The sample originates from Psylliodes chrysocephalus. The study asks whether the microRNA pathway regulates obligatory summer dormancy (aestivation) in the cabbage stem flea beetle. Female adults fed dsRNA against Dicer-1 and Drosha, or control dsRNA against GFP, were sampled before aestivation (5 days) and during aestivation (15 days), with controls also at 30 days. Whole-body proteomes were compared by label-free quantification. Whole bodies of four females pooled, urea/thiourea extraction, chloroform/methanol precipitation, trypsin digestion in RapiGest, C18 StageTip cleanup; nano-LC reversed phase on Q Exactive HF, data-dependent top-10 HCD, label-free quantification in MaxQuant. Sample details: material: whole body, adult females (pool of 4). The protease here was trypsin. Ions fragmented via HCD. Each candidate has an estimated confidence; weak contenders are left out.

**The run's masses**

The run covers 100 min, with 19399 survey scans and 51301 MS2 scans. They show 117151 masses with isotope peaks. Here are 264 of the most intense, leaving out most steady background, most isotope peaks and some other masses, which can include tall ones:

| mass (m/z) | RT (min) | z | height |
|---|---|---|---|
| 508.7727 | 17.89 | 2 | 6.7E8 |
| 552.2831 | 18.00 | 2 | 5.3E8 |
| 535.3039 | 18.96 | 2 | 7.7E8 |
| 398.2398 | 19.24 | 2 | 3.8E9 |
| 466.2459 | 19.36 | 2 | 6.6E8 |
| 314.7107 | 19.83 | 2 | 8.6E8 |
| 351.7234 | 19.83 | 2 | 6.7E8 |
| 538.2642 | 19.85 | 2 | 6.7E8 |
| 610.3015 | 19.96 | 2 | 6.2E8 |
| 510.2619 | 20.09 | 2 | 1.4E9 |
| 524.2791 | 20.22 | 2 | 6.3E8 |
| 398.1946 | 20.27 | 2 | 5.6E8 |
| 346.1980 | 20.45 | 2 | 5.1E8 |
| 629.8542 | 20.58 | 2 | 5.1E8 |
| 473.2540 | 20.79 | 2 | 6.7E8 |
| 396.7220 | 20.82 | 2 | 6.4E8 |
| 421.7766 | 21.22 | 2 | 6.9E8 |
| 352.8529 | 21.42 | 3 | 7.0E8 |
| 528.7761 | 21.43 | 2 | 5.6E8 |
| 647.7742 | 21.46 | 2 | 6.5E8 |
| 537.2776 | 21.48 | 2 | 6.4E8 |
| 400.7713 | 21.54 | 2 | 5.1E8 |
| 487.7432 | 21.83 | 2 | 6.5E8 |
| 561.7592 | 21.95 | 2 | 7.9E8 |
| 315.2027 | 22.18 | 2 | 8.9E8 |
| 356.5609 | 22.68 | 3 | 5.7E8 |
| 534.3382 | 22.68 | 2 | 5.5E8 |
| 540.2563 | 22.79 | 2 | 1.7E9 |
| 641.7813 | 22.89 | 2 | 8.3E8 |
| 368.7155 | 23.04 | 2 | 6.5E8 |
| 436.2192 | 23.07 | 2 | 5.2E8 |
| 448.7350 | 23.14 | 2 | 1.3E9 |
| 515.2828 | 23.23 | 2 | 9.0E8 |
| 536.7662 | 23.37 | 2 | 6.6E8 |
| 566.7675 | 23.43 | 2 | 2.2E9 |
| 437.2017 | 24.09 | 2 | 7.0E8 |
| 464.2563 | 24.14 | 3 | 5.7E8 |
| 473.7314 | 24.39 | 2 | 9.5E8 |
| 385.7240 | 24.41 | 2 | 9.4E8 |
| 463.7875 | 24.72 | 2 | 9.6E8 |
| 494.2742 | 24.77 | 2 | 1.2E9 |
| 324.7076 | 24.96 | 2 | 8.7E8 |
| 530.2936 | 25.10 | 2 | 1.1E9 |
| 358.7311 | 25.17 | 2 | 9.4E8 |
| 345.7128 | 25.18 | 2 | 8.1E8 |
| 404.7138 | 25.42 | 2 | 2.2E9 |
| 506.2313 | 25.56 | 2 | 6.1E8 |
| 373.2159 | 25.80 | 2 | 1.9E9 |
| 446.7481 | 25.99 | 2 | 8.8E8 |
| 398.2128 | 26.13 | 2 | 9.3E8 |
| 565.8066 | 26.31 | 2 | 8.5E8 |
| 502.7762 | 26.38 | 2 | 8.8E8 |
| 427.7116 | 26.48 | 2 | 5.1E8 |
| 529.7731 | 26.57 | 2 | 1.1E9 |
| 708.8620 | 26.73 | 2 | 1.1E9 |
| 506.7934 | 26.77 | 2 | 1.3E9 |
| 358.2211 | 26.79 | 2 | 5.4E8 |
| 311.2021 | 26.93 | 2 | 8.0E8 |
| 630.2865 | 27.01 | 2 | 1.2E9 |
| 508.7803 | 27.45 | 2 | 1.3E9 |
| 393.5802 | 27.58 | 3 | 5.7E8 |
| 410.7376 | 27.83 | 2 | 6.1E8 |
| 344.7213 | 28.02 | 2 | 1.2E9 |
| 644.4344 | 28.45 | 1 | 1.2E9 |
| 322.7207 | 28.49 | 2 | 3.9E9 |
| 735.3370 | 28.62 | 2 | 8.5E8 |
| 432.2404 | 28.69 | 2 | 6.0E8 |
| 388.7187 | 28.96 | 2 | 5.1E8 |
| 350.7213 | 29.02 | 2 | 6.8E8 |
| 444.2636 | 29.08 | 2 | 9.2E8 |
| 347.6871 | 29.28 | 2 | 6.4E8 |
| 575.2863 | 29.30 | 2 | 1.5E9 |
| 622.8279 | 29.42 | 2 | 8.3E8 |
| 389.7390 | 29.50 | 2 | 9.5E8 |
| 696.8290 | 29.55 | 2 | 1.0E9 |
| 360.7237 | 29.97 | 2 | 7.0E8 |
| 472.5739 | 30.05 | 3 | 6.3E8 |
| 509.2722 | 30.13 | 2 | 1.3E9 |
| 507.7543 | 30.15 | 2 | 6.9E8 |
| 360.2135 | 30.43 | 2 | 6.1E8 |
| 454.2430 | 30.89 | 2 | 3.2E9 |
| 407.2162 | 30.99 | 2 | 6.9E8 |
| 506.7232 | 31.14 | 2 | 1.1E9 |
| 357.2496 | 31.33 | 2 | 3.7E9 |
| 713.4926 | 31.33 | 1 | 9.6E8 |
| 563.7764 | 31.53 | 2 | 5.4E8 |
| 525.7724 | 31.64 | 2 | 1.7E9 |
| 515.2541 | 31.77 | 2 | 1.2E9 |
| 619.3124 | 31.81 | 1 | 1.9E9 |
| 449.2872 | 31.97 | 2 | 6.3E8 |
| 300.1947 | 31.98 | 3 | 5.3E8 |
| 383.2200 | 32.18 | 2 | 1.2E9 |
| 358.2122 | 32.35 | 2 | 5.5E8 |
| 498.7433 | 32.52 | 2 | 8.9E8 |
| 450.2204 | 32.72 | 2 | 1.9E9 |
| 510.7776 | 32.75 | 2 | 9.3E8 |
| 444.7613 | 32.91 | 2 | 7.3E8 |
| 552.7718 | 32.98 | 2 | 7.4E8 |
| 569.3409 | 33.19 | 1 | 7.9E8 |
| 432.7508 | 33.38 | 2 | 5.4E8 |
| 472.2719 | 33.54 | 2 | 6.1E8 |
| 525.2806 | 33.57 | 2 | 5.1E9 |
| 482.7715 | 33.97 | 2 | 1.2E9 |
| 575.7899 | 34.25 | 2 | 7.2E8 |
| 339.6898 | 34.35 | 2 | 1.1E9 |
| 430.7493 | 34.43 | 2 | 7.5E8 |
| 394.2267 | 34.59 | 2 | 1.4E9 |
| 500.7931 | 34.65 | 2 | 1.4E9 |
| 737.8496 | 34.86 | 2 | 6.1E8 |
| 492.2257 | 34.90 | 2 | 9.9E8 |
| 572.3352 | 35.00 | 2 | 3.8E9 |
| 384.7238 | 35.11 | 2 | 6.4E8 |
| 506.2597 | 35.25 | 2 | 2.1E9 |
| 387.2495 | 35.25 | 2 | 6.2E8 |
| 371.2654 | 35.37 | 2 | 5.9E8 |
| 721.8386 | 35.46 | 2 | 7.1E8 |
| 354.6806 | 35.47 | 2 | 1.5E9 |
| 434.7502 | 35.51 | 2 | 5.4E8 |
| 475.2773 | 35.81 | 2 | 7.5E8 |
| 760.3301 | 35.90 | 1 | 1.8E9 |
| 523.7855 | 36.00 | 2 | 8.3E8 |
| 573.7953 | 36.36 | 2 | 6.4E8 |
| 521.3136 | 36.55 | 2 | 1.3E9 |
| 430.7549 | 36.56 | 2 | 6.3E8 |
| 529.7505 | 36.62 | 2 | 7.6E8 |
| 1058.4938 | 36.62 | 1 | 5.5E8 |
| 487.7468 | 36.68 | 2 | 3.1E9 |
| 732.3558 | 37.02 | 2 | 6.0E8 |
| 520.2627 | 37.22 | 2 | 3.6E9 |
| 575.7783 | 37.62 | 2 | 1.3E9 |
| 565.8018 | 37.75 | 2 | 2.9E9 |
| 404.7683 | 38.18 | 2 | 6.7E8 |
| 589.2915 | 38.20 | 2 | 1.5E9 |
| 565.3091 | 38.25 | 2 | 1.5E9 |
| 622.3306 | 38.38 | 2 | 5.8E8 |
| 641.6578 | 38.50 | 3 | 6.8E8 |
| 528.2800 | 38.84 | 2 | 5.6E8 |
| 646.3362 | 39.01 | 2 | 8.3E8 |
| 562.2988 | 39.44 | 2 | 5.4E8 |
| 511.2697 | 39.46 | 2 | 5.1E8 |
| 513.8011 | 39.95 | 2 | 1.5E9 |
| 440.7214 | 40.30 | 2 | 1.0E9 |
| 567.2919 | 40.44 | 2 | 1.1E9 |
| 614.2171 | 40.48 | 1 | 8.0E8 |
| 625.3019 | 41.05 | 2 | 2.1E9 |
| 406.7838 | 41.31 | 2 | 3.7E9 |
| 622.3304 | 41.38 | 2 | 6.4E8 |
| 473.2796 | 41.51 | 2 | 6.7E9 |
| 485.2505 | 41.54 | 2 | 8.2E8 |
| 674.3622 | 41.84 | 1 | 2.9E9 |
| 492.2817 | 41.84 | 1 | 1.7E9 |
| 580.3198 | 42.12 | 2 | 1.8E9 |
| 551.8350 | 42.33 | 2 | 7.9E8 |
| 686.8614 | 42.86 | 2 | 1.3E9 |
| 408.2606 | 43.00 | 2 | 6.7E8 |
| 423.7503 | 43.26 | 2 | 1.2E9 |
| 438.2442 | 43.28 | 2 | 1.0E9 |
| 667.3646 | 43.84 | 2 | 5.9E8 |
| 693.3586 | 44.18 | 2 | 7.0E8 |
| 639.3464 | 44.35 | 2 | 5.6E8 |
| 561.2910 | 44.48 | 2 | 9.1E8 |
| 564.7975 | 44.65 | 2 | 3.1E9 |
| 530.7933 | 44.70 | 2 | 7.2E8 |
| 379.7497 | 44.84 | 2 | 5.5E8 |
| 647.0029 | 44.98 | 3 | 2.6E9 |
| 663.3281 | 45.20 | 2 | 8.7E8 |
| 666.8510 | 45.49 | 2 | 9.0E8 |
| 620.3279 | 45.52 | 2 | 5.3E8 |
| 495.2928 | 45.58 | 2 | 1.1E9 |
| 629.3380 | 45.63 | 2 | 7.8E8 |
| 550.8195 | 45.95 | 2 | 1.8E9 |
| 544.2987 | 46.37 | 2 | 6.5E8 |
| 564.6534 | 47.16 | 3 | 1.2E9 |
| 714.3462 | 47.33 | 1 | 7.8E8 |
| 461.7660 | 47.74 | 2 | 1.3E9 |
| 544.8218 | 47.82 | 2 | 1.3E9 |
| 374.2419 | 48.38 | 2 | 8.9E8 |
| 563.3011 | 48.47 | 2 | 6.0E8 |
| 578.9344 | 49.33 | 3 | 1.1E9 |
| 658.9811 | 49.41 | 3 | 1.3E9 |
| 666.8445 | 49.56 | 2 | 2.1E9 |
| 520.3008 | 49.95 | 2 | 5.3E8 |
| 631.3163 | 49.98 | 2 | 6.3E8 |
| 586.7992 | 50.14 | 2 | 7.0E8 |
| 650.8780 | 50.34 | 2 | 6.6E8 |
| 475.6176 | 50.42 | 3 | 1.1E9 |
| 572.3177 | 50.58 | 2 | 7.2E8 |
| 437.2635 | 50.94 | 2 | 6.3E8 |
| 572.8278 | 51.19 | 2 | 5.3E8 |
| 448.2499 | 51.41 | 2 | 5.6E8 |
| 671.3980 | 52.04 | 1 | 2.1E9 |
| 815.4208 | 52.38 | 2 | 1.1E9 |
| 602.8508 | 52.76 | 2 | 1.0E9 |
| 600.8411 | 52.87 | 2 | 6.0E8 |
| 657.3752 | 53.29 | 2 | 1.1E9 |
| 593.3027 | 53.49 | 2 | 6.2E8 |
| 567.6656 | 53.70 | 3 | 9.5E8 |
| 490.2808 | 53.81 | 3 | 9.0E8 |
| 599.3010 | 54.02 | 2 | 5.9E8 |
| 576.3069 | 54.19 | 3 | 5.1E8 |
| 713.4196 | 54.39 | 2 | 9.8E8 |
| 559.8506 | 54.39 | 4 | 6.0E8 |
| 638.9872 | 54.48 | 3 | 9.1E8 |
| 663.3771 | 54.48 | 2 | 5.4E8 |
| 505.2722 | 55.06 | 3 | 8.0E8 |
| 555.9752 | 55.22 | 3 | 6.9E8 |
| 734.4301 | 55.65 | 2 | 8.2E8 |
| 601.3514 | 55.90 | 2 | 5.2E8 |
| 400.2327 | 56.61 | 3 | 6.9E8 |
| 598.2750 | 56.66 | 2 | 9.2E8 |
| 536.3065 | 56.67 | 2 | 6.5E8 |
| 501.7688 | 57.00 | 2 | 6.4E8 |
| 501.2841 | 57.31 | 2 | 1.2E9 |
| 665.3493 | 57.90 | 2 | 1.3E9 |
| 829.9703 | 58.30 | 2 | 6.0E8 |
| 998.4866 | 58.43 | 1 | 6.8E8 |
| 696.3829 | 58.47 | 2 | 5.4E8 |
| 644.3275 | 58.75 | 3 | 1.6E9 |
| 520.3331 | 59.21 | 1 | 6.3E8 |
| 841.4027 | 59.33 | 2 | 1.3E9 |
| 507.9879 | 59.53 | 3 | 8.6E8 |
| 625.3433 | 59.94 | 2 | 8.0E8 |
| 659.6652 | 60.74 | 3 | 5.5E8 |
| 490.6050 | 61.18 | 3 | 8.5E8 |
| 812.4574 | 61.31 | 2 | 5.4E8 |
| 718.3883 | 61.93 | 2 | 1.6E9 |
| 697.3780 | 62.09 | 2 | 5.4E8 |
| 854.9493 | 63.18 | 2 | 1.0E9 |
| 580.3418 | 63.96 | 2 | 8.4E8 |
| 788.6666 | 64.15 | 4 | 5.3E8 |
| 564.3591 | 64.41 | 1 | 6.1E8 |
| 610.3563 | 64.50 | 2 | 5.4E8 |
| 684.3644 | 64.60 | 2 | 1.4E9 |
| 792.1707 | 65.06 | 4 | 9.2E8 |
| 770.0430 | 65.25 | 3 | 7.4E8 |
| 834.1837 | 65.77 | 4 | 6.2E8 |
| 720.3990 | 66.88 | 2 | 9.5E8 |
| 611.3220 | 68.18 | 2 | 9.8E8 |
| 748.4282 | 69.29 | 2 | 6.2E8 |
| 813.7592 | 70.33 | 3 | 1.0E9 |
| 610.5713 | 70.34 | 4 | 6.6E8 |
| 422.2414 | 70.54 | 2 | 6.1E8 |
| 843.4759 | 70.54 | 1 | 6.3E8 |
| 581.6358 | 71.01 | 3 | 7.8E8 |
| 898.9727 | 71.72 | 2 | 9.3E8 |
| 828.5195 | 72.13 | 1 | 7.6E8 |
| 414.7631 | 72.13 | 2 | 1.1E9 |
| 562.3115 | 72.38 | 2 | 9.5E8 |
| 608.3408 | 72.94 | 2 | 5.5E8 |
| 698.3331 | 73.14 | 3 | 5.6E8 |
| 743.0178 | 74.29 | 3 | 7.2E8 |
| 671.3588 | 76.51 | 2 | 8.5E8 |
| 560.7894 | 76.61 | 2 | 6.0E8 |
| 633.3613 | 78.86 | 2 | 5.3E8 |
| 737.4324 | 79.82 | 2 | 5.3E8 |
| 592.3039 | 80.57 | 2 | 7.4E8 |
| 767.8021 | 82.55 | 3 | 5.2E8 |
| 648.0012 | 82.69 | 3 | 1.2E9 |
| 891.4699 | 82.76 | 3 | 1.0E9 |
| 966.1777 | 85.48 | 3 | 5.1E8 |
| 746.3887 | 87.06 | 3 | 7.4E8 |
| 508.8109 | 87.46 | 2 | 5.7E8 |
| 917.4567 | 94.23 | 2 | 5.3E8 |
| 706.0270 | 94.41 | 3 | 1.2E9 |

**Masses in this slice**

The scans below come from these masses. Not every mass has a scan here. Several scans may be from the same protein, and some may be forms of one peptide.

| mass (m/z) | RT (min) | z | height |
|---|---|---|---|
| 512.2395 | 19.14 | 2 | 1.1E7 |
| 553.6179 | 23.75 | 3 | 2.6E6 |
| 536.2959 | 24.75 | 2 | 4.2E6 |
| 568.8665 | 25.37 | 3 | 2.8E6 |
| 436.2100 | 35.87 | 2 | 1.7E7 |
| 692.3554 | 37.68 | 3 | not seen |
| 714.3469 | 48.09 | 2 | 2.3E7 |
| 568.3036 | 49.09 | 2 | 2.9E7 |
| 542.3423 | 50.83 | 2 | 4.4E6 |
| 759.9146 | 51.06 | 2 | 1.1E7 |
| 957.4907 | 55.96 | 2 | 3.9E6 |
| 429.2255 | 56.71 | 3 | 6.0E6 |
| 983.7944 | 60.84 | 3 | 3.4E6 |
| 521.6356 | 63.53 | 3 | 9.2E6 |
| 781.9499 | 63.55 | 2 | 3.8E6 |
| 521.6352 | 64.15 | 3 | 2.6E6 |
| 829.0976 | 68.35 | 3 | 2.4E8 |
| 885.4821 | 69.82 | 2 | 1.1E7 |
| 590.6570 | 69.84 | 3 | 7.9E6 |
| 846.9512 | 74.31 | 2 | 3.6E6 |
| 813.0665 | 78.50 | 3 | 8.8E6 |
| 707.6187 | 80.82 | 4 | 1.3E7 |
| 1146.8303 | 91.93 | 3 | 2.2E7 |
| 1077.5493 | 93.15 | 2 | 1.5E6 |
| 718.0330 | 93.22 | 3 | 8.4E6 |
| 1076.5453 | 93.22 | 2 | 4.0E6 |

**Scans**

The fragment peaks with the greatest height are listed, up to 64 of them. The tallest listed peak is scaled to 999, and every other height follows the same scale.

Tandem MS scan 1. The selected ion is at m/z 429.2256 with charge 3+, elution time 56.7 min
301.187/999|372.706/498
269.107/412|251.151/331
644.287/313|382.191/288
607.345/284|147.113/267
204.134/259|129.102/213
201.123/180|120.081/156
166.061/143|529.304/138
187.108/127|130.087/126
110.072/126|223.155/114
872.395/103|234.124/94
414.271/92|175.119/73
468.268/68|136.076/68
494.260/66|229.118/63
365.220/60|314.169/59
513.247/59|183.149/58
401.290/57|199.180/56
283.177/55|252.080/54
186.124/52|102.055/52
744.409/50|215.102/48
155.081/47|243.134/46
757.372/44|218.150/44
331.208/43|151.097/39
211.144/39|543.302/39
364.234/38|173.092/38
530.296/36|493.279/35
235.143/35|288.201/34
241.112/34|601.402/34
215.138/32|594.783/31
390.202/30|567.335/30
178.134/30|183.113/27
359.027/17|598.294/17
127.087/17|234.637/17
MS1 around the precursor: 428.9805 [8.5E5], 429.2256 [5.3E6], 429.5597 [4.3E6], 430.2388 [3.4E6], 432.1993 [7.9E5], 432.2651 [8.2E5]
Labelled peaks: 147.113 -> y1; 204.134 -> y2; 301.187 -> y3; 151.097 -> y3²⁺; 414.271 -> y4; 529.304 -> y5; 269.107 -> b2; 382.191 -> b3; 644.287 -> b5; 757.372 -> b6; 872.395 -> b7; 129.102 -> y1-H2O; 130.087 -> y1-NH3; 186.124 -> y2-H2O; 187.108 -> y2-NH3; 283.177 -> y3-H2O; 241.112 -> a2; 127.087 -> internal PG-CO; 155.081 -> internal PG; 183.149 -> internal IP-CO; 201.123 -> internal DI-CO; 211.144 -> internal IP; 223.155 -> internal HL-CO; 229.118 -> internal DI; 251.151 -> internal HL; 513.247 -> internal HLFD; 110.072 -> immonium H; 120.081 -> immonium F
Interpretation: MHLFDIDIPGK, 0.99

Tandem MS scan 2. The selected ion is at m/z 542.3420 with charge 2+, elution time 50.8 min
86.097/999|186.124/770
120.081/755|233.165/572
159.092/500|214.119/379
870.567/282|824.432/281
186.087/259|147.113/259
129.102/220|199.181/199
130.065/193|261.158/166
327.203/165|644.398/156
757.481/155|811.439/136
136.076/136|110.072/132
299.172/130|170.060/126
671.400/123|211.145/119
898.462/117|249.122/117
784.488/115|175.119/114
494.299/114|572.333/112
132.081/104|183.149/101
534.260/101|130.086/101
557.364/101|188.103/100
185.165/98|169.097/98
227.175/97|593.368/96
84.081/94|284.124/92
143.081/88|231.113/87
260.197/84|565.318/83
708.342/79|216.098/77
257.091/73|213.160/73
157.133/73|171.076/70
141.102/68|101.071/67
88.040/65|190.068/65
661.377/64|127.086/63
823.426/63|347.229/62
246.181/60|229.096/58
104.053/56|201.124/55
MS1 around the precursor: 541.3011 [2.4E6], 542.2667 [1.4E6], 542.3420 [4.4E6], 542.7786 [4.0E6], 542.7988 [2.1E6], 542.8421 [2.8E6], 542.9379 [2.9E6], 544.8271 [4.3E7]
Labelled peaks: 147.113 -> y1; 260.197 -> y2; 347.229 -> y3; 557.364 -> y5; 644.398 -> y6; 757.481 -> y7; 870.567 -> y8; 214.119 -> b2; 327.203 -> b3; 129.102 -> y1-H2O; 130.086 -> y1-NH3; 186.124 -> a2; 84.081 -> immonium K-NH3; 86.097 -> immonium L/I
Interpretation: NVLISPISLK, 0.99

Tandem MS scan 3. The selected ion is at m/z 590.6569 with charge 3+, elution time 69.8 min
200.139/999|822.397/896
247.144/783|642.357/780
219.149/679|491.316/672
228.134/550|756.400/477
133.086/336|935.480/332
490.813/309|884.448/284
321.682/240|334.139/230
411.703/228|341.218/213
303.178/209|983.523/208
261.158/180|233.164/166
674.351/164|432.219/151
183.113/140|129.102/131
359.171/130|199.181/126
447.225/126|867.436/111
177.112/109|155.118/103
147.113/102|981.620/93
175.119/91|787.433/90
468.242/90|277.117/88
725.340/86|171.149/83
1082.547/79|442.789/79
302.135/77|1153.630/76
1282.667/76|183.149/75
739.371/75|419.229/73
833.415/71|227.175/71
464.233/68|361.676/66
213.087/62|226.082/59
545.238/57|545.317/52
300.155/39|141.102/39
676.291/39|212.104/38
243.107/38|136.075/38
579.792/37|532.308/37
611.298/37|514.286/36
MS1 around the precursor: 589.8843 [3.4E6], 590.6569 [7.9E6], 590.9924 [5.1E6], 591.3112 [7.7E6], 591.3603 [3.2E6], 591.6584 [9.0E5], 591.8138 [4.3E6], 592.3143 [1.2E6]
Labelled peaks: 175.119 -> y1; 303.178 -> y2; 432.219 -> y3; 642.357 -> y5; 321.682 -> y5²⁺; 756.400 -> y6; 983.523 -> y8; 1153.630 -> y10; 1282.667 -> y11; 228.134 -> b2; 341.218 -> b3; 674.351 -> b6; 787.433 -> b7; 739.371 -> y6-NH3; 867.436 -> y7-NH3; 200.139 -> a2; 300.155 -> internal EGI; 334.139 -> internal FEG; 447.225 -> internal IFEG; 468.242 -> internal PLEQ
Interpretation: NIIFEGIVQNPLEQR, 0.99
Apparently also in the isolation window: VFLPNFWMK (2+, m/z 591.31): 147.113 -> y1; 247.144 -> b2; 464.233 -> y3; 611.298 -> y4; 725.340 -> y5; 822.397 -> y6; 935.480 -> y7; 1082.547 -> y8

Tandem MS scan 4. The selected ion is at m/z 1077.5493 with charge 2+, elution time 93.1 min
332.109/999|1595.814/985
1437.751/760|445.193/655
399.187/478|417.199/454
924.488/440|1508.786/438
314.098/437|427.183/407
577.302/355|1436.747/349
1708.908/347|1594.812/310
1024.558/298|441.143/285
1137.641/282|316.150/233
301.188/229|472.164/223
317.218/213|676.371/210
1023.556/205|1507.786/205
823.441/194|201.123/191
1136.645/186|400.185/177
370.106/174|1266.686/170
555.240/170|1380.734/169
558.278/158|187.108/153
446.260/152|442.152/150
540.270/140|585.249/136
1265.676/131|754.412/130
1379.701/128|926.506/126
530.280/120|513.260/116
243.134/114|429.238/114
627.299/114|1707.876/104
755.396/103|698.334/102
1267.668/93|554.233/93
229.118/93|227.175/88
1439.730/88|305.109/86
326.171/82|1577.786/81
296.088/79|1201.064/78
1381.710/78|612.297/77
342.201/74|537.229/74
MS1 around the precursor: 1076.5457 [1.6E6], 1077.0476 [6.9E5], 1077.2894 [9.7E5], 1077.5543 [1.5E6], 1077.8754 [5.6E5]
Labelled peaks: 317.218 -> y3; 446.260 -> y4; 577.302 -> y5; 676.371 -> y6; 823.441 -> y7; 924.488 -> y8; 1023.556 -> y9; 1136.645 -> y10; 1265.676 -> y11; 1436.747 -> y13; 1507.786 -> y14; 1594.812 -> y15; 332.109 -> b3; 445.193 -> b4; 558.278 -> b5; 429.238 -> y4-NH3; 1577.786 -> y15-NH3; 314.098 -> b3-H2O; 427.183 -> b4-H2O; 540.270 -> b5-H2O; 627.299 -> b6-H2O; 698.334 -> b7-H2O; 417.199 -> a4; 530.280 -> a5; 201.123 -> internal LS; 227.175 -> internal IL; 229.118 -> internal DI; 243.134 -> internal EL; 316.150 -> internal SDI; 342.201 -> internal DIL; 1024.558 -> y9 13C; 1137.641 -> y10 13C; 1266.686 -> y11 13C; 1437.751 -> y13 13C; 1508.786 -> y14 13C; 1595.814 -> y15 13C
Interpretation: ESDILSAGNELVTFVMEGIK with an M+2 precursor, 0.98

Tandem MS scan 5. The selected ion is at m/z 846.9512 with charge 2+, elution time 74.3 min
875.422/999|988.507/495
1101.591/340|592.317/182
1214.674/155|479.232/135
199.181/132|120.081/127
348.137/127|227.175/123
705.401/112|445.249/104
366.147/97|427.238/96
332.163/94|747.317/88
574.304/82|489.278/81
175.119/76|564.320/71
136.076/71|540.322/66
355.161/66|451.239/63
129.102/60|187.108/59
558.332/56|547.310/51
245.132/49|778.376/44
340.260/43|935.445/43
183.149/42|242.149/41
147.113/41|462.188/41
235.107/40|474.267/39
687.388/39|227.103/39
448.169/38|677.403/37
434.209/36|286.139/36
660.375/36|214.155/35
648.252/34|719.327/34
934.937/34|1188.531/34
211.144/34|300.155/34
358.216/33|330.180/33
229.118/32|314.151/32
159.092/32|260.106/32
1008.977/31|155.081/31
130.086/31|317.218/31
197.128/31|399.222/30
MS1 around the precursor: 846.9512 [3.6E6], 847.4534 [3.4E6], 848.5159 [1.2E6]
Labelled peaks: 175.119 -> y1; 489.278 -> y4; 778.376 -> y7; 875.422 -> y8; 988.507 -> y9; 1101.591 -> y10; 1214.674 -> y11; 235.107 -> b2; 366.147 -> b3; 479.232 -> b4; 592.317 -> b5; 705.401 -> b6; 348.137 -> b3-H2O; 574.304 -> b5-H2O; 687.388 -> b6-H2O; 451.239 -> a4; 564.320 -> a5; 677.403 -> a6; 183.149 -> internal LP-CO; 199.181 -> internal LL-CO; 211.144 -> internal LP; 227.175 -> internal LL; 245.132 -> internal ML; 314.151 -> internal SML-H2O; 332.163 -> internal SML; 340.260 -> internal LLI; 358.216 -> internal MLL; 445.249 -> internal SMLL; 120.081 -> immonium F
Interpretation: FSMLLILPSSDTNVR, 0.99

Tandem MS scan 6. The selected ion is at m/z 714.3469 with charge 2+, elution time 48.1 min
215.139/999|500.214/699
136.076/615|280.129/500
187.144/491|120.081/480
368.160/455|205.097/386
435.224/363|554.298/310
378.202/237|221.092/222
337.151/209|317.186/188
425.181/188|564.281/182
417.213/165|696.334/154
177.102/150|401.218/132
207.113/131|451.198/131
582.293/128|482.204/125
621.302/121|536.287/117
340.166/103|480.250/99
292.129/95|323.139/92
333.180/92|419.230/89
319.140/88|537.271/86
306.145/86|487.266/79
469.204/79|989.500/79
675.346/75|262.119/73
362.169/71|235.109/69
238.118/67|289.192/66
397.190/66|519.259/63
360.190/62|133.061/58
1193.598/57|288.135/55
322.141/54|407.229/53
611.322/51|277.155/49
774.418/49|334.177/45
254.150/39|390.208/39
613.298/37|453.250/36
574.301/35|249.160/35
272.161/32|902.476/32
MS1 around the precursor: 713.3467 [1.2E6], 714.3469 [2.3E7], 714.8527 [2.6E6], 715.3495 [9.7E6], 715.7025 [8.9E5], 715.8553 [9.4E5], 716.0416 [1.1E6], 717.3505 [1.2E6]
Labelled peaks: 390.208 -> y3; 487.266 -> y4; 574.301 -> y5; 675.346 -> y6; 774.418 -> y7; 902.476 -> y8; 989.500 -> y9; 1193.598 -> y11; 235.109 -> b2; 292.129 -> b3; 207.113 -> a2; 120.081 -> immonium F; 136.076 -> immonium Y
Interpretation: AYGFSQVTSPWGK, 0.90

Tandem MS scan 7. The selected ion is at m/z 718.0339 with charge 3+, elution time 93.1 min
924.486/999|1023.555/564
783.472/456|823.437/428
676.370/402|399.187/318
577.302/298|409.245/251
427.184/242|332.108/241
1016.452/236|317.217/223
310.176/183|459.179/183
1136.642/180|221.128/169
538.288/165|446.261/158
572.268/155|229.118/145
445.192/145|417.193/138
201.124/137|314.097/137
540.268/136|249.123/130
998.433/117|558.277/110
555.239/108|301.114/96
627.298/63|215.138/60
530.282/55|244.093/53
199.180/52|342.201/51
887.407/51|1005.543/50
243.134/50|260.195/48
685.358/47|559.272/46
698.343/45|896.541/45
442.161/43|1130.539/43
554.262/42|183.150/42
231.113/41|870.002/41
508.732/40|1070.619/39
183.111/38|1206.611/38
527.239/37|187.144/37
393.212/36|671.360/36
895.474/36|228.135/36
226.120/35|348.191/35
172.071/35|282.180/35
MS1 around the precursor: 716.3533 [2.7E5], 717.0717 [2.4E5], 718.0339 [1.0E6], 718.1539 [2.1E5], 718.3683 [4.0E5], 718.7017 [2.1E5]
Labelled peaks: 260.195 -> y2; 317.217 -> y3; 446.261 -> y4; 577.302 -> y5; 676.370 -> y6; 823.437 -> y7; 924.486 -> y8; 1023.555 -> y9; 1136.642 -> y10; 332.108 -> b3; 445.192 -> b4; 558.277 -> b5; 887.407 -> b9; 1016.452 -> b10; 1005.543 -> y9-H2O; 314.097 -> b3-H2O; 427.184 -> b4-H2O; 540.268 -> b5-H2O; 627.298 -> b6-H2O; 998.433 -> b10-H2O; 530.282 -> a5; 172.071 -> internal GN; 183.111 -> internal LS-H2O; 201.124 -> internal LS; 215.138 -> internal EL-CO; 221.128 -> internal TF-CO; 229.118 -> internal DI; 231.113 -> internal TF-H2O; 243.134 -> internal EL; 244.093 -> internal NE; 249.123 -> internal TF; 301.114 -> internal GNE; 342.201 -> internal DIL; 348.191 -> internal VTF
Interpretation: ESDILSAGNELVTFVMEGIK, 0.99

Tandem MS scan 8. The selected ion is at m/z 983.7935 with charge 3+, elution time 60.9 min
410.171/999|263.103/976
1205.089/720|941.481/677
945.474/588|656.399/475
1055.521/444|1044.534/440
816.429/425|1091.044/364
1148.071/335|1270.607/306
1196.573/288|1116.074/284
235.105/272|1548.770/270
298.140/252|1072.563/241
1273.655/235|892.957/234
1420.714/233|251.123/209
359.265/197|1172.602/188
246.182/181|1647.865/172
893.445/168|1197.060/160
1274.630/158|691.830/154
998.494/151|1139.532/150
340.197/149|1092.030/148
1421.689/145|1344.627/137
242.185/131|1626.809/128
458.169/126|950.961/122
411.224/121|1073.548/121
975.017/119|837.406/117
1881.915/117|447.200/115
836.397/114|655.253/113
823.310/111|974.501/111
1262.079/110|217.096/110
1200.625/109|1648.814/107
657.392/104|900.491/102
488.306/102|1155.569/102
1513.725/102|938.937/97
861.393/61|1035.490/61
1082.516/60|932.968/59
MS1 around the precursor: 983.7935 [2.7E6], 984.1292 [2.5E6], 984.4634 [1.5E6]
Labelled peaks: 246.182 -> y2; 359.265 -> y3; 488.306 -> y4; 656.399 -> y6; 816.429 -> y7; 945.474 -> y8; 1044.534 -> y9; 1172.602 -> y10; 1273.655 -> y11; 1420.714 -> y12; 1548.770 -> y13; 1647.865 -> y14; 892.957 -> y15²⁺; 941.481 -> y16²⁺; 998.494 -> y17²⁺; 1055.521 -> y18²⁺; 1091.044 -> y19²⁺; 1148.071 -> y20²⁺; 1205.089 -> y21²⁺; 1270.607 -> y22²⁺; 263.103 -> b2; 410.171 -> b3; 655.253 -> b5; 1155.569 -> y10-NH3; 932.968 -> y16-NH3²⁺; 1082.516 -> y19-NH3²⁺; 1196.573 -> y21-NH3²⁺; 1262.079 -> y22-NH3²⁺; 823.310 -> b7-NH3; 235.105 -> a2; 298.140 -> internal PAE; 411.224 -> internal PAEI; 458.169 -> internal EC(cam)PA
Interpretation: FDFMNNANNPHVQFTQVEC(cam)PAEIVK, 0.99

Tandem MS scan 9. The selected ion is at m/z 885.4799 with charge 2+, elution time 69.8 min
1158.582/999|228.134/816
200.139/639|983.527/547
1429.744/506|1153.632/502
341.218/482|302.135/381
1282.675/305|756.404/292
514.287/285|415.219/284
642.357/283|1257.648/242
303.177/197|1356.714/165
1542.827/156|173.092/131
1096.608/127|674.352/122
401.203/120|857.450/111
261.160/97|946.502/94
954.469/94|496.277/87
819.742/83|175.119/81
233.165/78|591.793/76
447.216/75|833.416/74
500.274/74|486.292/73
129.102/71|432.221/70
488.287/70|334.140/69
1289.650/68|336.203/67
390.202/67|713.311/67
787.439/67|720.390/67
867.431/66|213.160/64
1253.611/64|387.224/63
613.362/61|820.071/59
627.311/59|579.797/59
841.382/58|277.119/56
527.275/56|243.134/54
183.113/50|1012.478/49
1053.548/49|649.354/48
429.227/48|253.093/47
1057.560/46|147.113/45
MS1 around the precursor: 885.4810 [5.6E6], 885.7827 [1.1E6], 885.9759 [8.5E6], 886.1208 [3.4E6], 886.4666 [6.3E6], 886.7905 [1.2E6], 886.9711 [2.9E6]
The same neutral mass as scan 3, in a different charge state and at about the same time. Recurring here: scan 3's y1, y2, y3, y5, y6, y8, y10 and y11.
Labelled peaks: 175.119 -> y1; 303.177 -> y2; 432.221 -> y3; 642.357 -> y5; 756.404 -> y6; 983.527 -> y8; 1096.608 -> y9; 1153.632 -> y10; 1282.675 -> y11; 1429.744 -> y12; 1542.827 -> y13; 228.134 -> b2; 341.218 -> b3; 488.287 -> b4; 674.352 -> b6; 787.439 -> b7; 867.431 -> y7-NH3; 200.139 -> a2; 213.160 -> internal IV; 233.165 -> internal IF-CO; 243.134 -> internal LE; 261.160 -> internal IF; 277.119 -> internal FE; 334.140 -> internal FEG; 390.202 -> internal IFE
Interpretation: NIIFEGIVQNPLEQR, 0.99

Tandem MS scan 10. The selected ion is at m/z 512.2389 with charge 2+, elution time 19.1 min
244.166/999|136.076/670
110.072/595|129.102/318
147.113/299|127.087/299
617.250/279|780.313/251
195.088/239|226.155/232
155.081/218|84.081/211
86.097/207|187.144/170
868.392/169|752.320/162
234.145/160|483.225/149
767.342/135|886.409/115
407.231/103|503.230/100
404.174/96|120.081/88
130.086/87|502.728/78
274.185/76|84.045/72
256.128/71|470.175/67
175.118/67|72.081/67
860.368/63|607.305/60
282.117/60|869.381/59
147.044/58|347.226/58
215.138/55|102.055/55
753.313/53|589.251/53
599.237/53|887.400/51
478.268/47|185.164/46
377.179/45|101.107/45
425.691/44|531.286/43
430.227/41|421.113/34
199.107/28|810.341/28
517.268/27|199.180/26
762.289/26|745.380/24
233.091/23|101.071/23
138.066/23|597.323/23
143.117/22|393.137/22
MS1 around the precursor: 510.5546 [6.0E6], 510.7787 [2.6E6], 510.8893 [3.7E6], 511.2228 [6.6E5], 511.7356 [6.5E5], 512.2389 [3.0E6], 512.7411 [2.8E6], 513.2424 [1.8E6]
Labelled peaks: 147.113 -> y1; 234.145 -> y2; 347.226 -> y3; 478.268 -> y4; 607.305 -> y5; 767.342 -> y6; 868.392 -> y7; 483.225 -> y8²⁺; 155.081 -> b2; 256.128 -> b3; 129.102 -> y1-H2O; 130.086 -> y1-NH3; 425.691 -> y7-H2O²⁺; 127.087 -> a2; 502.728 -> p-H2O²⁺; 84.045 -> immonium E-H2O; 84.081 -> immonium K-NH3; 86.097 -> immonium L/I; 101.107 -> immonium K; 102.055 -> immonium E; 503.230 -> p-H2O²⁺ 13C
Interpretation: GPTC(cam)EMLSK with an M+1 precursor, 0.99

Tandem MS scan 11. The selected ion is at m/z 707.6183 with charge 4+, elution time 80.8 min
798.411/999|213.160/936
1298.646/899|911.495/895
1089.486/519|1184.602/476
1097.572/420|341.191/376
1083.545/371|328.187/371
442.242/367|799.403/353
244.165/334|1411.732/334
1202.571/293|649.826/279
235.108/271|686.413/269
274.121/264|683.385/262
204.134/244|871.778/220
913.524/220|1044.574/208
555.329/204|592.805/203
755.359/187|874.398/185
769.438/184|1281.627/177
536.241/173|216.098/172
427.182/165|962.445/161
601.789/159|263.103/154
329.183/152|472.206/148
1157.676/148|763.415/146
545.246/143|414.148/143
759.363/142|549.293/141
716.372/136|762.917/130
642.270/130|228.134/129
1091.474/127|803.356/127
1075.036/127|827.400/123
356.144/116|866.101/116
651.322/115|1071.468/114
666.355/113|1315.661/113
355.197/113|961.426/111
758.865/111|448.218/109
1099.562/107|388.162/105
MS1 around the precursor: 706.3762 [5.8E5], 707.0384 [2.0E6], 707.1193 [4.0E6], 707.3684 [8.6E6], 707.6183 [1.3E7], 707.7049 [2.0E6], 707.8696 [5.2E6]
Labelled peaks: 204.134 -> y2; 341.191 -> y3; 442.242 -> y4; 555.329 -> y5; 683.385 -> y6; 798.411 -> y7; 911.495 -> y8; 1097.572 -> y9; 549.293 -> y9²⁺; 1184.602 -> y10; 592.805 -> y10²⁺; 1298.646 -> y11; 649.826 -> y11²⁺; 1411.732 -> y12; 762.917 -> y13²⁺; 1083.545 -> y19²⁺; 871.778 -> y23³⁺; 213.160 -> b2; 328.187 -> b3; 651.322 -> b12²⁺; 666.355 -> y6-NH3; 1281.627 -> y11-NH3; 1075.036 -> y19-NH3²⁺; 216.098 -> internal SQ; 228.134 -> internal IN; 235.108 -> internal DF-CO; 263.103 -> internal DF; 274.121 -> internal SW; 329.183 -> internal SQI; 355.197 -> internal KPE; 356.144 -> internal PEE; 388.162 -> internal NSW; 427.182 -> internal PEEA; 448.218 -> internal DFGK; 642.270 -> internal PEEASQ; 763.415 -> y13²⁺ 13C
Interpretation: LVDFGKPEEASQIINSWIDQLTHGK with an M+2 precursor, 0.99

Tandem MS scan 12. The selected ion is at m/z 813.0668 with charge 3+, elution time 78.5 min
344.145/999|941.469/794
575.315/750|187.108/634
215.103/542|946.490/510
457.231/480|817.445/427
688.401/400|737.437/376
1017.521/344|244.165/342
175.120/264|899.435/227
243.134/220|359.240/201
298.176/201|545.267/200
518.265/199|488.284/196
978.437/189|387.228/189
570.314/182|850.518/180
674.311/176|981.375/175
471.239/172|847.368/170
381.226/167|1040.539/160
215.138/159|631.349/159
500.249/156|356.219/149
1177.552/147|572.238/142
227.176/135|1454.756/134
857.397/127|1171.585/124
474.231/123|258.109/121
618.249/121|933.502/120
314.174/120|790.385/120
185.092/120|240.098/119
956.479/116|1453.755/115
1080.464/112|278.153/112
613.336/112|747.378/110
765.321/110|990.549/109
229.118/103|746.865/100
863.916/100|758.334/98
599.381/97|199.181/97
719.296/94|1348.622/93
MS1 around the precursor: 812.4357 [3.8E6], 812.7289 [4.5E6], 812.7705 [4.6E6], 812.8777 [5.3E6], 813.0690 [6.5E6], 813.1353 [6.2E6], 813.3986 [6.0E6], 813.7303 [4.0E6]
Labelled peaks: 175.120 -> y1; 359.240 -> y3; 488.284 -> y4; 575.315 -> y5; 688.401 -> y6; 817.445 -> y7; 946.490 -> y8; 1017.521 -> y9; 1177.552 -> y10; 1348.622 -> y12; 387.228 -> b4; 518.265 -> b5; 631.349 -> b6; 185.092 -> b2-H2O; 298.176 -> b3-H2O; 500.249 -> b5-H2O; 613.336 -> b6-H2O; 240.098 -> internal EGA-H2O; 258.109 -> internal EGA; 314.174 -> internal EAL; 356.219 -> internal ILE
Interpretation: TTLAMILEGASGNC(cam)AEEISEALR with an M+1 precursor, 0.99

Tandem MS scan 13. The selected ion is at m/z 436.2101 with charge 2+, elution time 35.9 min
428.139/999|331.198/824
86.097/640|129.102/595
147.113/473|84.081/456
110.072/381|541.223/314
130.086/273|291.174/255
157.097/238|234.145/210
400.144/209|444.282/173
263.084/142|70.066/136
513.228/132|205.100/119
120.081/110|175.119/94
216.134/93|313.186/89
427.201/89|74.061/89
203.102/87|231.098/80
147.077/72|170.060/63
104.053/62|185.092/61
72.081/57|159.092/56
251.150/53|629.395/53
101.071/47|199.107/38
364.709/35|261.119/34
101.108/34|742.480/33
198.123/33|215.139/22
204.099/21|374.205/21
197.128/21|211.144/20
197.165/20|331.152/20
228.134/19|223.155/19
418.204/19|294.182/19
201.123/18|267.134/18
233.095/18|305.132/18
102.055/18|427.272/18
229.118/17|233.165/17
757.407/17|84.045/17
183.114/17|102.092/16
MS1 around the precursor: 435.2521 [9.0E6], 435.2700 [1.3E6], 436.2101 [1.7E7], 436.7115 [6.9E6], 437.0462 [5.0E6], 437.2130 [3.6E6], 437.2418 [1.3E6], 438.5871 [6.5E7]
Labelled peaks: 147.113 -> y1; 234.145 -> y2; 331.198 -> y3; 444.282 -> y4; 291.174 -> y5²⁺; 364.709 -> y6²⁺; 428.139 -> b3; 541.223 -> b4; 129.102 -> y1-H2O; 130.086 -> y1-NH3; 216.134 -> y2-H2O; 313.186 -> y3-H2O; 263.084 -> a2; 400.144 -> a3; 513.228 -> a4; 427.201 -> p-H2O²⁺; 157.097 -> internal PS-CO; 185.092 -> internal PS; 211.144 -> internal IP; 223.155 -> internal HI-CO; 251.150 -> internal HI; 70.066 -> immonium P; 84.081 -> immonium K-NH3; 86.097 -> immonium L/I; 101.108 -> immonium K; 110.072 -> immonium H; 120.081 -> immonium F
Interpretation: C(pyrocam)FHIPSK, 0.90

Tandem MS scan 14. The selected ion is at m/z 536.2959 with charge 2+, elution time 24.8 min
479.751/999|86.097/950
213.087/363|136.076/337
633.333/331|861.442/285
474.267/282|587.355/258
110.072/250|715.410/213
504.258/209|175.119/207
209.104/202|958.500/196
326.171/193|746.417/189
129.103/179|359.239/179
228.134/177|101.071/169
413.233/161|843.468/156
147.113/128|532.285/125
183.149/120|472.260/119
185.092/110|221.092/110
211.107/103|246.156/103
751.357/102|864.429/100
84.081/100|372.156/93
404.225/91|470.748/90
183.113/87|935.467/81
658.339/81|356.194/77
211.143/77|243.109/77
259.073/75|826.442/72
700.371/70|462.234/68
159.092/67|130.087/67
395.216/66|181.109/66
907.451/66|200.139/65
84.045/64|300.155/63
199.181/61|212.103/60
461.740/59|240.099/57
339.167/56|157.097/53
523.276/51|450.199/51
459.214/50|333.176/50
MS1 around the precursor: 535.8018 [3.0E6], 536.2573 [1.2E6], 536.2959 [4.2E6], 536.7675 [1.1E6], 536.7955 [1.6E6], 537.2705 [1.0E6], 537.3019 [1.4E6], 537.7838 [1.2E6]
Labelled peaks: 175.119 -> y1; 246.156 -> y2; 404.225 -> y4; 532.285 -> y5; 633.333 -> y6; 746.417 -> y7; 861.442 -> y8; 958.500 -> y9; 479.751 -> y9²⁺; 211.143 -> b2; 326.171 -> b3; 470.748 -> y9-H2O²⁺; 183.149 -> a2; 185.092 -> internal PD-CO; 213.087 -> internal PD; 84.045 -> immonium Q-NH3; 86.097 -> immonium L/I; 101.071 -> immonium Q
Interpretation: IPDITQTGAR, 0.99

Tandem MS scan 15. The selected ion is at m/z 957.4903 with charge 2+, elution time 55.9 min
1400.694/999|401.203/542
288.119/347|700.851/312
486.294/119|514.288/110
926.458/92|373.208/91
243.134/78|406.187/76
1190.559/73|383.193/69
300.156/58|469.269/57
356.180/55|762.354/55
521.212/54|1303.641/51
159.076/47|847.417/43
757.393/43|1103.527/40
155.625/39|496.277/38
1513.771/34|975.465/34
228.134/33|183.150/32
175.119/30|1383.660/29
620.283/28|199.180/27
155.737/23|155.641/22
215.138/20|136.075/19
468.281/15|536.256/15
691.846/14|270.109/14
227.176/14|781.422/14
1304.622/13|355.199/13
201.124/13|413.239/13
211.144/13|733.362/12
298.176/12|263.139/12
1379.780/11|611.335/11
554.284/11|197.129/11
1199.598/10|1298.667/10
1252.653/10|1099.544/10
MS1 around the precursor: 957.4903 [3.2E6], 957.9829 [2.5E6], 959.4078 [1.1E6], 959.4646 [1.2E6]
Labelled peaks: 175.119 -> y1; 406.187 -> y3; 521.212 -> y4; 620.283 -> y5; 733.362 -> y6; 975.465 -> y8; 1103.527 -> y9; 1190.559 -> y10; 1303.641 -> y11; 1400.694 -> y12; 700.851 -> y12²⁺; 1513.771 -> y13; 757.393 -> y13²⁺; 159.076 -> b2; 288.119 -> b3; 401.203 -> b4; 514.288 -> b5; 611.335 -> b6; 1383.660 -> y12-NH3; 691.846 -> y12-H2O²⁺; 270.109 -> b3-H2O; 383.193 -> b4-H2O; 496.277 -> b5-H2O; 373.208 -> a4; 486.294 -> a5; 183.150 -> internal IP-CO; 199.180 -> internal LI-CO; 201.124 -> internal LS; 211.144 -> internal IP; 215.138 -> internal EL-CO; 227.176 -> internal LI; 228.134 -> internal NL; 243.134 -> internal EL; 298.176 -> internal PLS; 300.156 -> internal GEL; 413.239 -> internal GELI
Interpretation: TGELIPLSQQNLVDC(cam)AR, 0.99

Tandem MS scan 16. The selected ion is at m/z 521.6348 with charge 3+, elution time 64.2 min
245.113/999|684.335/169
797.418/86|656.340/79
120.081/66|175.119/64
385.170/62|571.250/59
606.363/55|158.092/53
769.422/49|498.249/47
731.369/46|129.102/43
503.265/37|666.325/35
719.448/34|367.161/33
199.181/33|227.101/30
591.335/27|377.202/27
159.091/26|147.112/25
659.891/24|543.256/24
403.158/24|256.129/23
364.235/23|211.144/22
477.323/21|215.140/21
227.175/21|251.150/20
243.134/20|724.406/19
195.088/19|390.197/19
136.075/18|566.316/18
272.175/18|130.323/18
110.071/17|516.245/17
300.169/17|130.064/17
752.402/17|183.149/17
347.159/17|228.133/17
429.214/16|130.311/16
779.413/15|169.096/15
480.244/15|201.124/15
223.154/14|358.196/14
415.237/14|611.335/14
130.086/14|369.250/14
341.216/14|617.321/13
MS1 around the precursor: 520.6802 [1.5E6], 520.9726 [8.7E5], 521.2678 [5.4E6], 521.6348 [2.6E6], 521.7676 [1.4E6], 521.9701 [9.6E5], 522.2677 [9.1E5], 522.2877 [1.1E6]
Labelled peaks: 147.112 -> y1; 390.197 -> y3; 617.321 -> y5; 731.369 -> y6; 251.150 -> b2; 364.235 -> b3; 477.323 -> b4; 606.363 -> b5; 719.448 -> b6; 129.102 -> y1-H2O; 130.086 -> y1-NH3; 591.335 -> y10-H2O²⁺; 223.154 -> a2; 110.071 -> immonium H
Interpretation: HIILELLNNLNEK, 0.90

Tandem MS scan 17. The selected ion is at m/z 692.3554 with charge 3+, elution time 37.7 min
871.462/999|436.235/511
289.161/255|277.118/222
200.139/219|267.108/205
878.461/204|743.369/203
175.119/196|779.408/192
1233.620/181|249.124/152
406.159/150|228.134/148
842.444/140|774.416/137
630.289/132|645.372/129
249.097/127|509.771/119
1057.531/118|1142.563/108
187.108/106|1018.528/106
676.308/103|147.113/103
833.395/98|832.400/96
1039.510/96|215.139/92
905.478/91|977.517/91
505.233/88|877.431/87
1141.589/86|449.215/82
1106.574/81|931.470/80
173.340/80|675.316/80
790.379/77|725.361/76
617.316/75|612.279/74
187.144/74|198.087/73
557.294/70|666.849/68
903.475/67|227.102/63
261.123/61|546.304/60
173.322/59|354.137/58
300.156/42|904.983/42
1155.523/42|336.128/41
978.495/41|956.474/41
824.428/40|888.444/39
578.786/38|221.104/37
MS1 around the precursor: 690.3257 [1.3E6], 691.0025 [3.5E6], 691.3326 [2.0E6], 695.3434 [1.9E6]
Labelled peaks: 175.119 -> y1; 546.304 -> y4; 645.372 -> y5; 774.416 -> y6; 871.462 -> y7; 436.235 -> y7²⁺; 1018.528 -> y8; 509.771 -> y8²⁺; 1233.620 -> y11; 617.316 -> y11²⁺; 666.849 -> y12²⁺; 904.983 -> y16²⁺; 267.108 -> b2; 354.137 -> b3; 630.289 -> b5; 743.369 -> b6; 842.444 -> b7; 956.474 -> b9; 1057.531 -> b10; 249.097 -> b2-H2O; 336.128 -> b3-H2O; 449.215 -> b4-H2O; 612.279 -> b5-H2O; 725.361 -> b6-H2O; 824.428 -> b7-H2O; 1039.510 -> b10-H2O; 227.102 -> internal PE; 249.124 -> internal TF
Interpretation: EHSIYLVGGTFPEVENKR, 0.99

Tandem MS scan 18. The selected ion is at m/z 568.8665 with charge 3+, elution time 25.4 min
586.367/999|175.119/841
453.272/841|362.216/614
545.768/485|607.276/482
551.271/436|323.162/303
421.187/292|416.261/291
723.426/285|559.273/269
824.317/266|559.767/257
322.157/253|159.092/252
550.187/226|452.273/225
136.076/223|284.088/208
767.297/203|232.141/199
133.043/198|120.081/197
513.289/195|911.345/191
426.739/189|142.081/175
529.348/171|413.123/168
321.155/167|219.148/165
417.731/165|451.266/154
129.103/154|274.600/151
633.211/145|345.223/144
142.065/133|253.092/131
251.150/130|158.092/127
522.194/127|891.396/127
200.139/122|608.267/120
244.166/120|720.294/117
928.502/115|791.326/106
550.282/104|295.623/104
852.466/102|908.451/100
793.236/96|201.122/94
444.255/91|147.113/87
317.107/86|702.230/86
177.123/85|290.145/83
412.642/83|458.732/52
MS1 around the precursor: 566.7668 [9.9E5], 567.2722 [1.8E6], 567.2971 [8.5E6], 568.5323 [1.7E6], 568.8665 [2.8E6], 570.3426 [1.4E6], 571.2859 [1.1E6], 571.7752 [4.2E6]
Labelled peaks: 175.119 -> y1; 290.145 -> y2; 421.187 -> y3; 767.297 -> y5; 824.317 -> y6; 911.345 -> y7; 253.092 -> b2; 413.123 -> b3; 633.211 -> b5; 317.107 -> b5²⁺; 793.236 -> b6; 158.092 -> y1-NH3; 295.623 -> y4-NH3²⁺; 133.043 -> immonium C(cam); 136.076 -> immonium Y; 159.092 -> immonium W
Interpretation: DHC(cam)YGC(cam)SGC(cam)WMDR with an M+1 precursor, 0.99

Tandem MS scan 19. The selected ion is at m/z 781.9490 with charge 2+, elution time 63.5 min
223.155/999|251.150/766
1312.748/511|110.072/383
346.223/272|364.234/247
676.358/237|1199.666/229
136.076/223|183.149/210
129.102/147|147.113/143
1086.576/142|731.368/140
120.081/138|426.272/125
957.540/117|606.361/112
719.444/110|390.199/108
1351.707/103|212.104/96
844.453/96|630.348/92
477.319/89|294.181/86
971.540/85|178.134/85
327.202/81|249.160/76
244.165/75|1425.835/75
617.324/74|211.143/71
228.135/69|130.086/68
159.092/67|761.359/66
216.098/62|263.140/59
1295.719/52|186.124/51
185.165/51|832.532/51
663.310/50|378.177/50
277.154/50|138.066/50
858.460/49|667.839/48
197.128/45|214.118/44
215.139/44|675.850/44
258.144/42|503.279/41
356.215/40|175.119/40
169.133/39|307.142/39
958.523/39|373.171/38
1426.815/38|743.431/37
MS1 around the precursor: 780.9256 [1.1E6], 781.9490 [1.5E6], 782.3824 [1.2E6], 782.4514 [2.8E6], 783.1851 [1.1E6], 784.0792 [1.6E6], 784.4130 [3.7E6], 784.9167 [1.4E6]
The same neutral mass as scan 16, at another charge. Shared peaks include scan 16's b3, b4, b5, b6, y1, y3, y5 and y6.
Labelled peaks: 147.113 -> y1; 390.199 -> y3; 503.279 -> y4; 617.324 -> y5; 731.368 -> y6; 844.453 -> y7; 957.540 -> y8; 1086.576 -> y9; 1199.666 -> y10; 1312.748 -> y11; 1425.835 -> y12; 251.150 -> b2; 364.234 -> b3; 477.319 -> b4; 606.361 -> b5; 719.444 -> b6; 832.532 -> b7; 129.102 -> y1-H2O; 130.086 -> y1-NH3; 258.144 -> y2-H2O; 373.171 -> y3-NH3; 1295.719 -> y11-NH3; 346.223 -> b3-H2O; 223.155 -> a2; 228.135 -> internal LN; 356.215 -> internal ILE; 110.072 -> immonium H
Interpretation: HIILELLNNLNEK, 0.99

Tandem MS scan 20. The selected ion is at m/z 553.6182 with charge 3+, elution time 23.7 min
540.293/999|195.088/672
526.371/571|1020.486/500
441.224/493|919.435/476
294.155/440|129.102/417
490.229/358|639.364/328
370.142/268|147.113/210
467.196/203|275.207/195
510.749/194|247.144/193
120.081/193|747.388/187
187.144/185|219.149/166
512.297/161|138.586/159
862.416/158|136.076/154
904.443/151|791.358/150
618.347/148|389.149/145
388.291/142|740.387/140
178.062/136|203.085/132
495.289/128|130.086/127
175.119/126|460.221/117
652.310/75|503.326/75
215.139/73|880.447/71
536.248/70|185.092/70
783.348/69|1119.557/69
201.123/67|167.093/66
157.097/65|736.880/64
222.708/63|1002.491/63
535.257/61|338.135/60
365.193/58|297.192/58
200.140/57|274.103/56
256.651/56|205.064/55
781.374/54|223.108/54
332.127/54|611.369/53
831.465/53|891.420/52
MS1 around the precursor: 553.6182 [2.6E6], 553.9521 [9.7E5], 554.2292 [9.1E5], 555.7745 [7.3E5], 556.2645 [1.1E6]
Labelled peaks: 147.113 -> y1; 275.207 -> y2; 388.291 -> y3; 503.326 -> y4; 618.347 -> y5; 747.388 -> y6; 862.416 -> y7; 919.435 -> y8; 460.221 -> y8²⁺; 1020.486 -> y9; 510.749 -> y9²⁺; 1119.557 -> y10; 195.088 -> b2; 294.155 -> b3; 441.224 -> b4; 540.293 -> b5; 639.364 -> b6; 129.102 -> y1-H2O; 130.086 -> y1-NH3; 365.193 -> y6-H2O²⁺; 167.093 -> a2; 512.297 -> a5; 611.369 -> a6; 201.123 -> internal VT; 219.149 -> internal VF-CO; 247.144 -> internal VF; 274.103 -> internal TGD; 120.081 -> immonium F
Interpretation: GHVFVVTGDEDDLKK, 0.99

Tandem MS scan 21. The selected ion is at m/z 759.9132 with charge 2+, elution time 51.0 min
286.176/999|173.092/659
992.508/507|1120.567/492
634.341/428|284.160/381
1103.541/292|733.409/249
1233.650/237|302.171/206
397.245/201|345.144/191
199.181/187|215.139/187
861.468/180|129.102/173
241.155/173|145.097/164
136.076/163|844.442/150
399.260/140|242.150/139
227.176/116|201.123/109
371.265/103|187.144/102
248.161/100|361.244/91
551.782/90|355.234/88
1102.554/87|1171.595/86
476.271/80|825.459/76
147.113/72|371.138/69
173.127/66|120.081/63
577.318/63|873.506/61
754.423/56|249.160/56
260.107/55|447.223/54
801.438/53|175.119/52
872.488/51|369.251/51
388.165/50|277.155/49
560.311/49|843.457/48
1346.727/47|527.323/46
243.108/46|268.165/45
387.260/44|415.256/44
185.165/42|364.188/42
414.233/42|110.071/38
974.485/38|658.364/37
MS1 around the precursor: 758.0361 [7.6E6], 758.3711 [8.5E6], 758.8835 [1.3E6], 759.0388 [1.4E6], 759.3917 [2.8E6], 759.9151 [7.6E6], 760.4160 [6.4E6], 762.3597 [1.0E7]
Labelled peaks: 147.113 -> y1; 248.161 -> y2; 361.244 -> y3; 476.271 -> y4; 577.318 -> y5; 634.341 -> y6; 733.409 -> y7; 861.468 -> y8; 992.508 -> y9; 1120.567 -> y10; 1233.650 -> y11; 1346.727 -> y12; 173.092 -> b2; 286.176 -> b3; 399.260 -> b4; 527.323 -> b5; 658.364 -> b6; 129.102 -> y1-H2O; 843.457 -> y8-H2O; 844.442 -> y8-NH3; 1102.554 -> y10-H2O; 1103.541 -> y10-NH3; 551.782 -> y10-H2O²⁺; 268.165 -> b3-H2O; 145.097 -> a2; 371.265 -> a4; 187.144 -> internal LT-CO; 199.181 -> internal LI-CO; 215.139 -> internal LT; 227.176 -> internal LI; 242.150 -> internal IQ; 260.107 -> internal QM; 355.234 -> internal LIQ; 388.165 -> internal QMQ
Interpretation: TALIQMQVGTDLTK, 0.99

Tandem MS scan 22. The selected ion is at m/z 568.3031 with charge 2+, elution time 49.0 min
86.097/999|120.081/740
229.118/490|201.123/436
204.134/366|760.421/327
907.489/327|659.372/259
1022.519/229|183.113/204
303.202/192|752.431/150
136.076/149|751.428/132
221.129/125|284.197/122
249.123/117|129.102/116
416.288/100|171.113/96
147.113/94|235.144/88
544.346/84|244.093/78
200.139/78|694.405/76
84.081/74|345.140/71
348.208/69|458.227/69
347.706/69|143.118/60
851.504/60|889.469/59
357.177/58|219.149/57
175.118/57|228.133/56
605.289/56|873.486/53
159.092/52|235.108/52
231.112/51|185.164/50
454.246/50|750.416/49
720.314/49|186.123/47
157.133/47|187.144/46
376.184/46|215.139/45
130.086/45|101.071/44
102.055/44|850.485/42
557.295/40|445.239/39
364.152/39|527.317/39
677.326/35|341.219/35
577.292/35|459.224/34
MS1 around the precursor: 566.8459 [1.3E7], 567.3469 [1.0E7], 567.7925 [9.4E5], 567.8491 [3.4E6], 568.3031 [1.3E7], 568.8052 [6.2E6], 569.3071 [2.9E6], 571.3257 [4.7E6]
Labelled peaks: 147.113 -> y1; 204.134 -> y2; 303.202 -> y3; 416.288 -> y4; 544.346 -> y5; 659.372 -> y6; 760.421 -> y7; 907.489 -> y8; 454.246 -> y8²⁺; 1022.519 -> y9; 229.118 -> b2; 376.184 -> b3; 720.314 -> b6; 129.102 -> y1-H2O; 130.086 -> y1-NH3; 186.123 -> y2-H2O; 527.317 -> y5-NH3; 889.469 -> y8-H2O; 445.239 -> y8-H2O²⁺; 459.224 -> b4-H2O; 201.123 -> a2; 221.129 -> internal FT-CO; 231.112 -> internal FT-H2O; 244.093 -> internal DQ; 249.123 -> internal FT; 341.219 -> internal QLV; 345.140 -> internal TDQ; 357.177 -> internal DQL; 364.152 -> internal DFT; 458.227 -> internal TDQL; 84.081 -> immonium K-NH3; 86.097 -> immonium L/I; 101.071 -> immonium Q; 120.081 -> immonium F
Interpretation: LDFTDQLVGK, 0.99

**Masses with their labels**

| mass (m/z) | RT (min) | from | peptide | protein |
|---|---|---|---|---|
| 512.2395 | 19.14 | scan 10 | GPTC(cam)EMLSK with an M+1 precursor | omega-amidase (A0A9P0CJT4) |
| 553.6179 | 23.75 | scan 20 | GHVFVVTGDEDDLKK | Uncharacterized protein (A0A9P0CHU3) |
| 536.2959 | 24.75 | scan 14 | IPDITQTGAR | Serpin domain-containing protein (A0A9P0G8C3) |
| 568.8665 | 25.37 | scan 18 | DHC(cam)YGC(cam)SGC(cam)WMDR with an M+1 precursor | Uncharacterized protein (A0A9P0CHU3) |
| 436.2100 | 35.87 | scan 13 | C(pyrocam)FHIPSK | Serpin domain-containing protein (A0A9P0G8C3) |
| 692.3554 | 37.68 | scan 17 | EHSIYLVGGTFPEVENKR | omega-amidase (A0A9P0CJT4) |
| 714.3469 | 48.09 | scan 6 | AYGFSQVTSPWGK | omega-amidase (A0A9P0CJT4) |
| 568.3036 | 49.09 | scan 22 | LDFTDQLVGK | Cellulase (A0A9P0DDW4) |
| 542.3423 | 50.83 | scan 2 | NVLISPISLK | Serpin domain-containing protein (A0A9P0G8C3) |
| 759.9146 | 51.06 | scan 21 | TALIQMQVGTDLTK | omega-amidase (A0A9P0CJT4) |
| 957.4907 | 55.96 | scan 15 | TGELIPLSQQNLVDC(cam)AR | Uncharacterized protein (A0A9P0CHU3) |
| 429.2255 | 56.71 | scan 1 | MHLFDIDIPGK | omega-amidase (A0A9P0CJT4) |
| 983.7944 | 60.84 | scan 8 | FDFMNNANNPHVQFTQVEC(cam)PAEIVK | Cellulase (A0A9P0DDW4) |
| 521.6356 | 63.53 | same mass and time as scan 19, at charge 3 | HIILELLNNLNEK | Serpin domain-containing protein (A0A9P0G8C3) |
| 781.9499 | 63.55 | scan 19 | HIILELLNNLNEK | Serpin domain-containing protein (A0A9P0G8C3) |
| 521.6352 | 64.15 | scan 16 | HIILELLNNLNEK | Serpin domain-containing protein (A0A9P0G8C3) |
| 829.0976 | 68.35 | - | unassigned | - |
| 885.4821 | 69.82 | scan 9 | NIIFEGIVQNPLEQR | Serpin domain-containing protein (A0A9P0G8C3) |
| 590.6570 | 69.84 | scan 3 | NIIFEGIVQNPLEQR | Serpin domain-containing protein (A0A9P0G8C3) |
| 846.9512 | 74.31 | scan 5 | FSMLLILPSSDTNVR | Serpin domain-containing protein (A0A9P0G8C3) |
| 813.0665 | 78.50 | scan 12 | TTLAMILEGASGNC(cam)AEEISEALR with an M+1 precursor | Serpin domain-containing protein (A0A9P0G8C3) |
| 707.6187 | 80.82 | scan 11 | LVDFGKPEEASQIINSWIDQLTHGK with an M+2 precursor | Serpin domain-containing protein (A0A9P0G8C3) |
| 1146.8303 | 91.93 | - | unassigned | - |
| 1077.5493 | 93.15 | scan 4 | ESDILSAGNELVTFVMEGIK with an M+2 precursor | omega-amidase (A0A9P0CJT4) |
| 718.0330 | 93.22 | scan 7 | ESDILSAGNELVTFVMEGIK | omega-amidase (A0A9P0CJT4) |
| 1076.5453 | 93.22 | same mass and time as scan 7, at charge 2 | ESDILSAGNELVTFVMEGIK | omega-amidase (A0A9P0CJT4) |

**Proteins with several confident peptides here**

- Scans 1, 4, 6, 7, 10, 17 and 21: 6 peptides of omega-amidase (PSYICH_LOCUS385, A0A9P0CJT4). These scans cover residues 7-20, 65-73, 77-94, 115-125, 130-149 and 219-231 of its 276 residues.
- Scans 2, 3, 5, 9, 11, 12, 13, 14, 16 and 19: 8 peptides of Serpin domain-containing protein (PSYICH_LOCUS4499, A0A9P0G8C3). These scans cover residues 86-95, 178-202, 556-601, 705-711, 746-760 and 880-894 of its 923 residues.
- Scans 8 and 22: 2 peptides of Cellulase (PSYICH_LOCUS15032, A0A9P0DDW4). These scans cover residues 122-131 and 205-229 of its 237 residues.
- Scans 15, 18 and 20: 3 peptides of Uncharacterized protein (PSYICH_LOCUS1887, A0A9P0CHU3). These scans cover residues 154-183 and 222-236 of its 328 residues.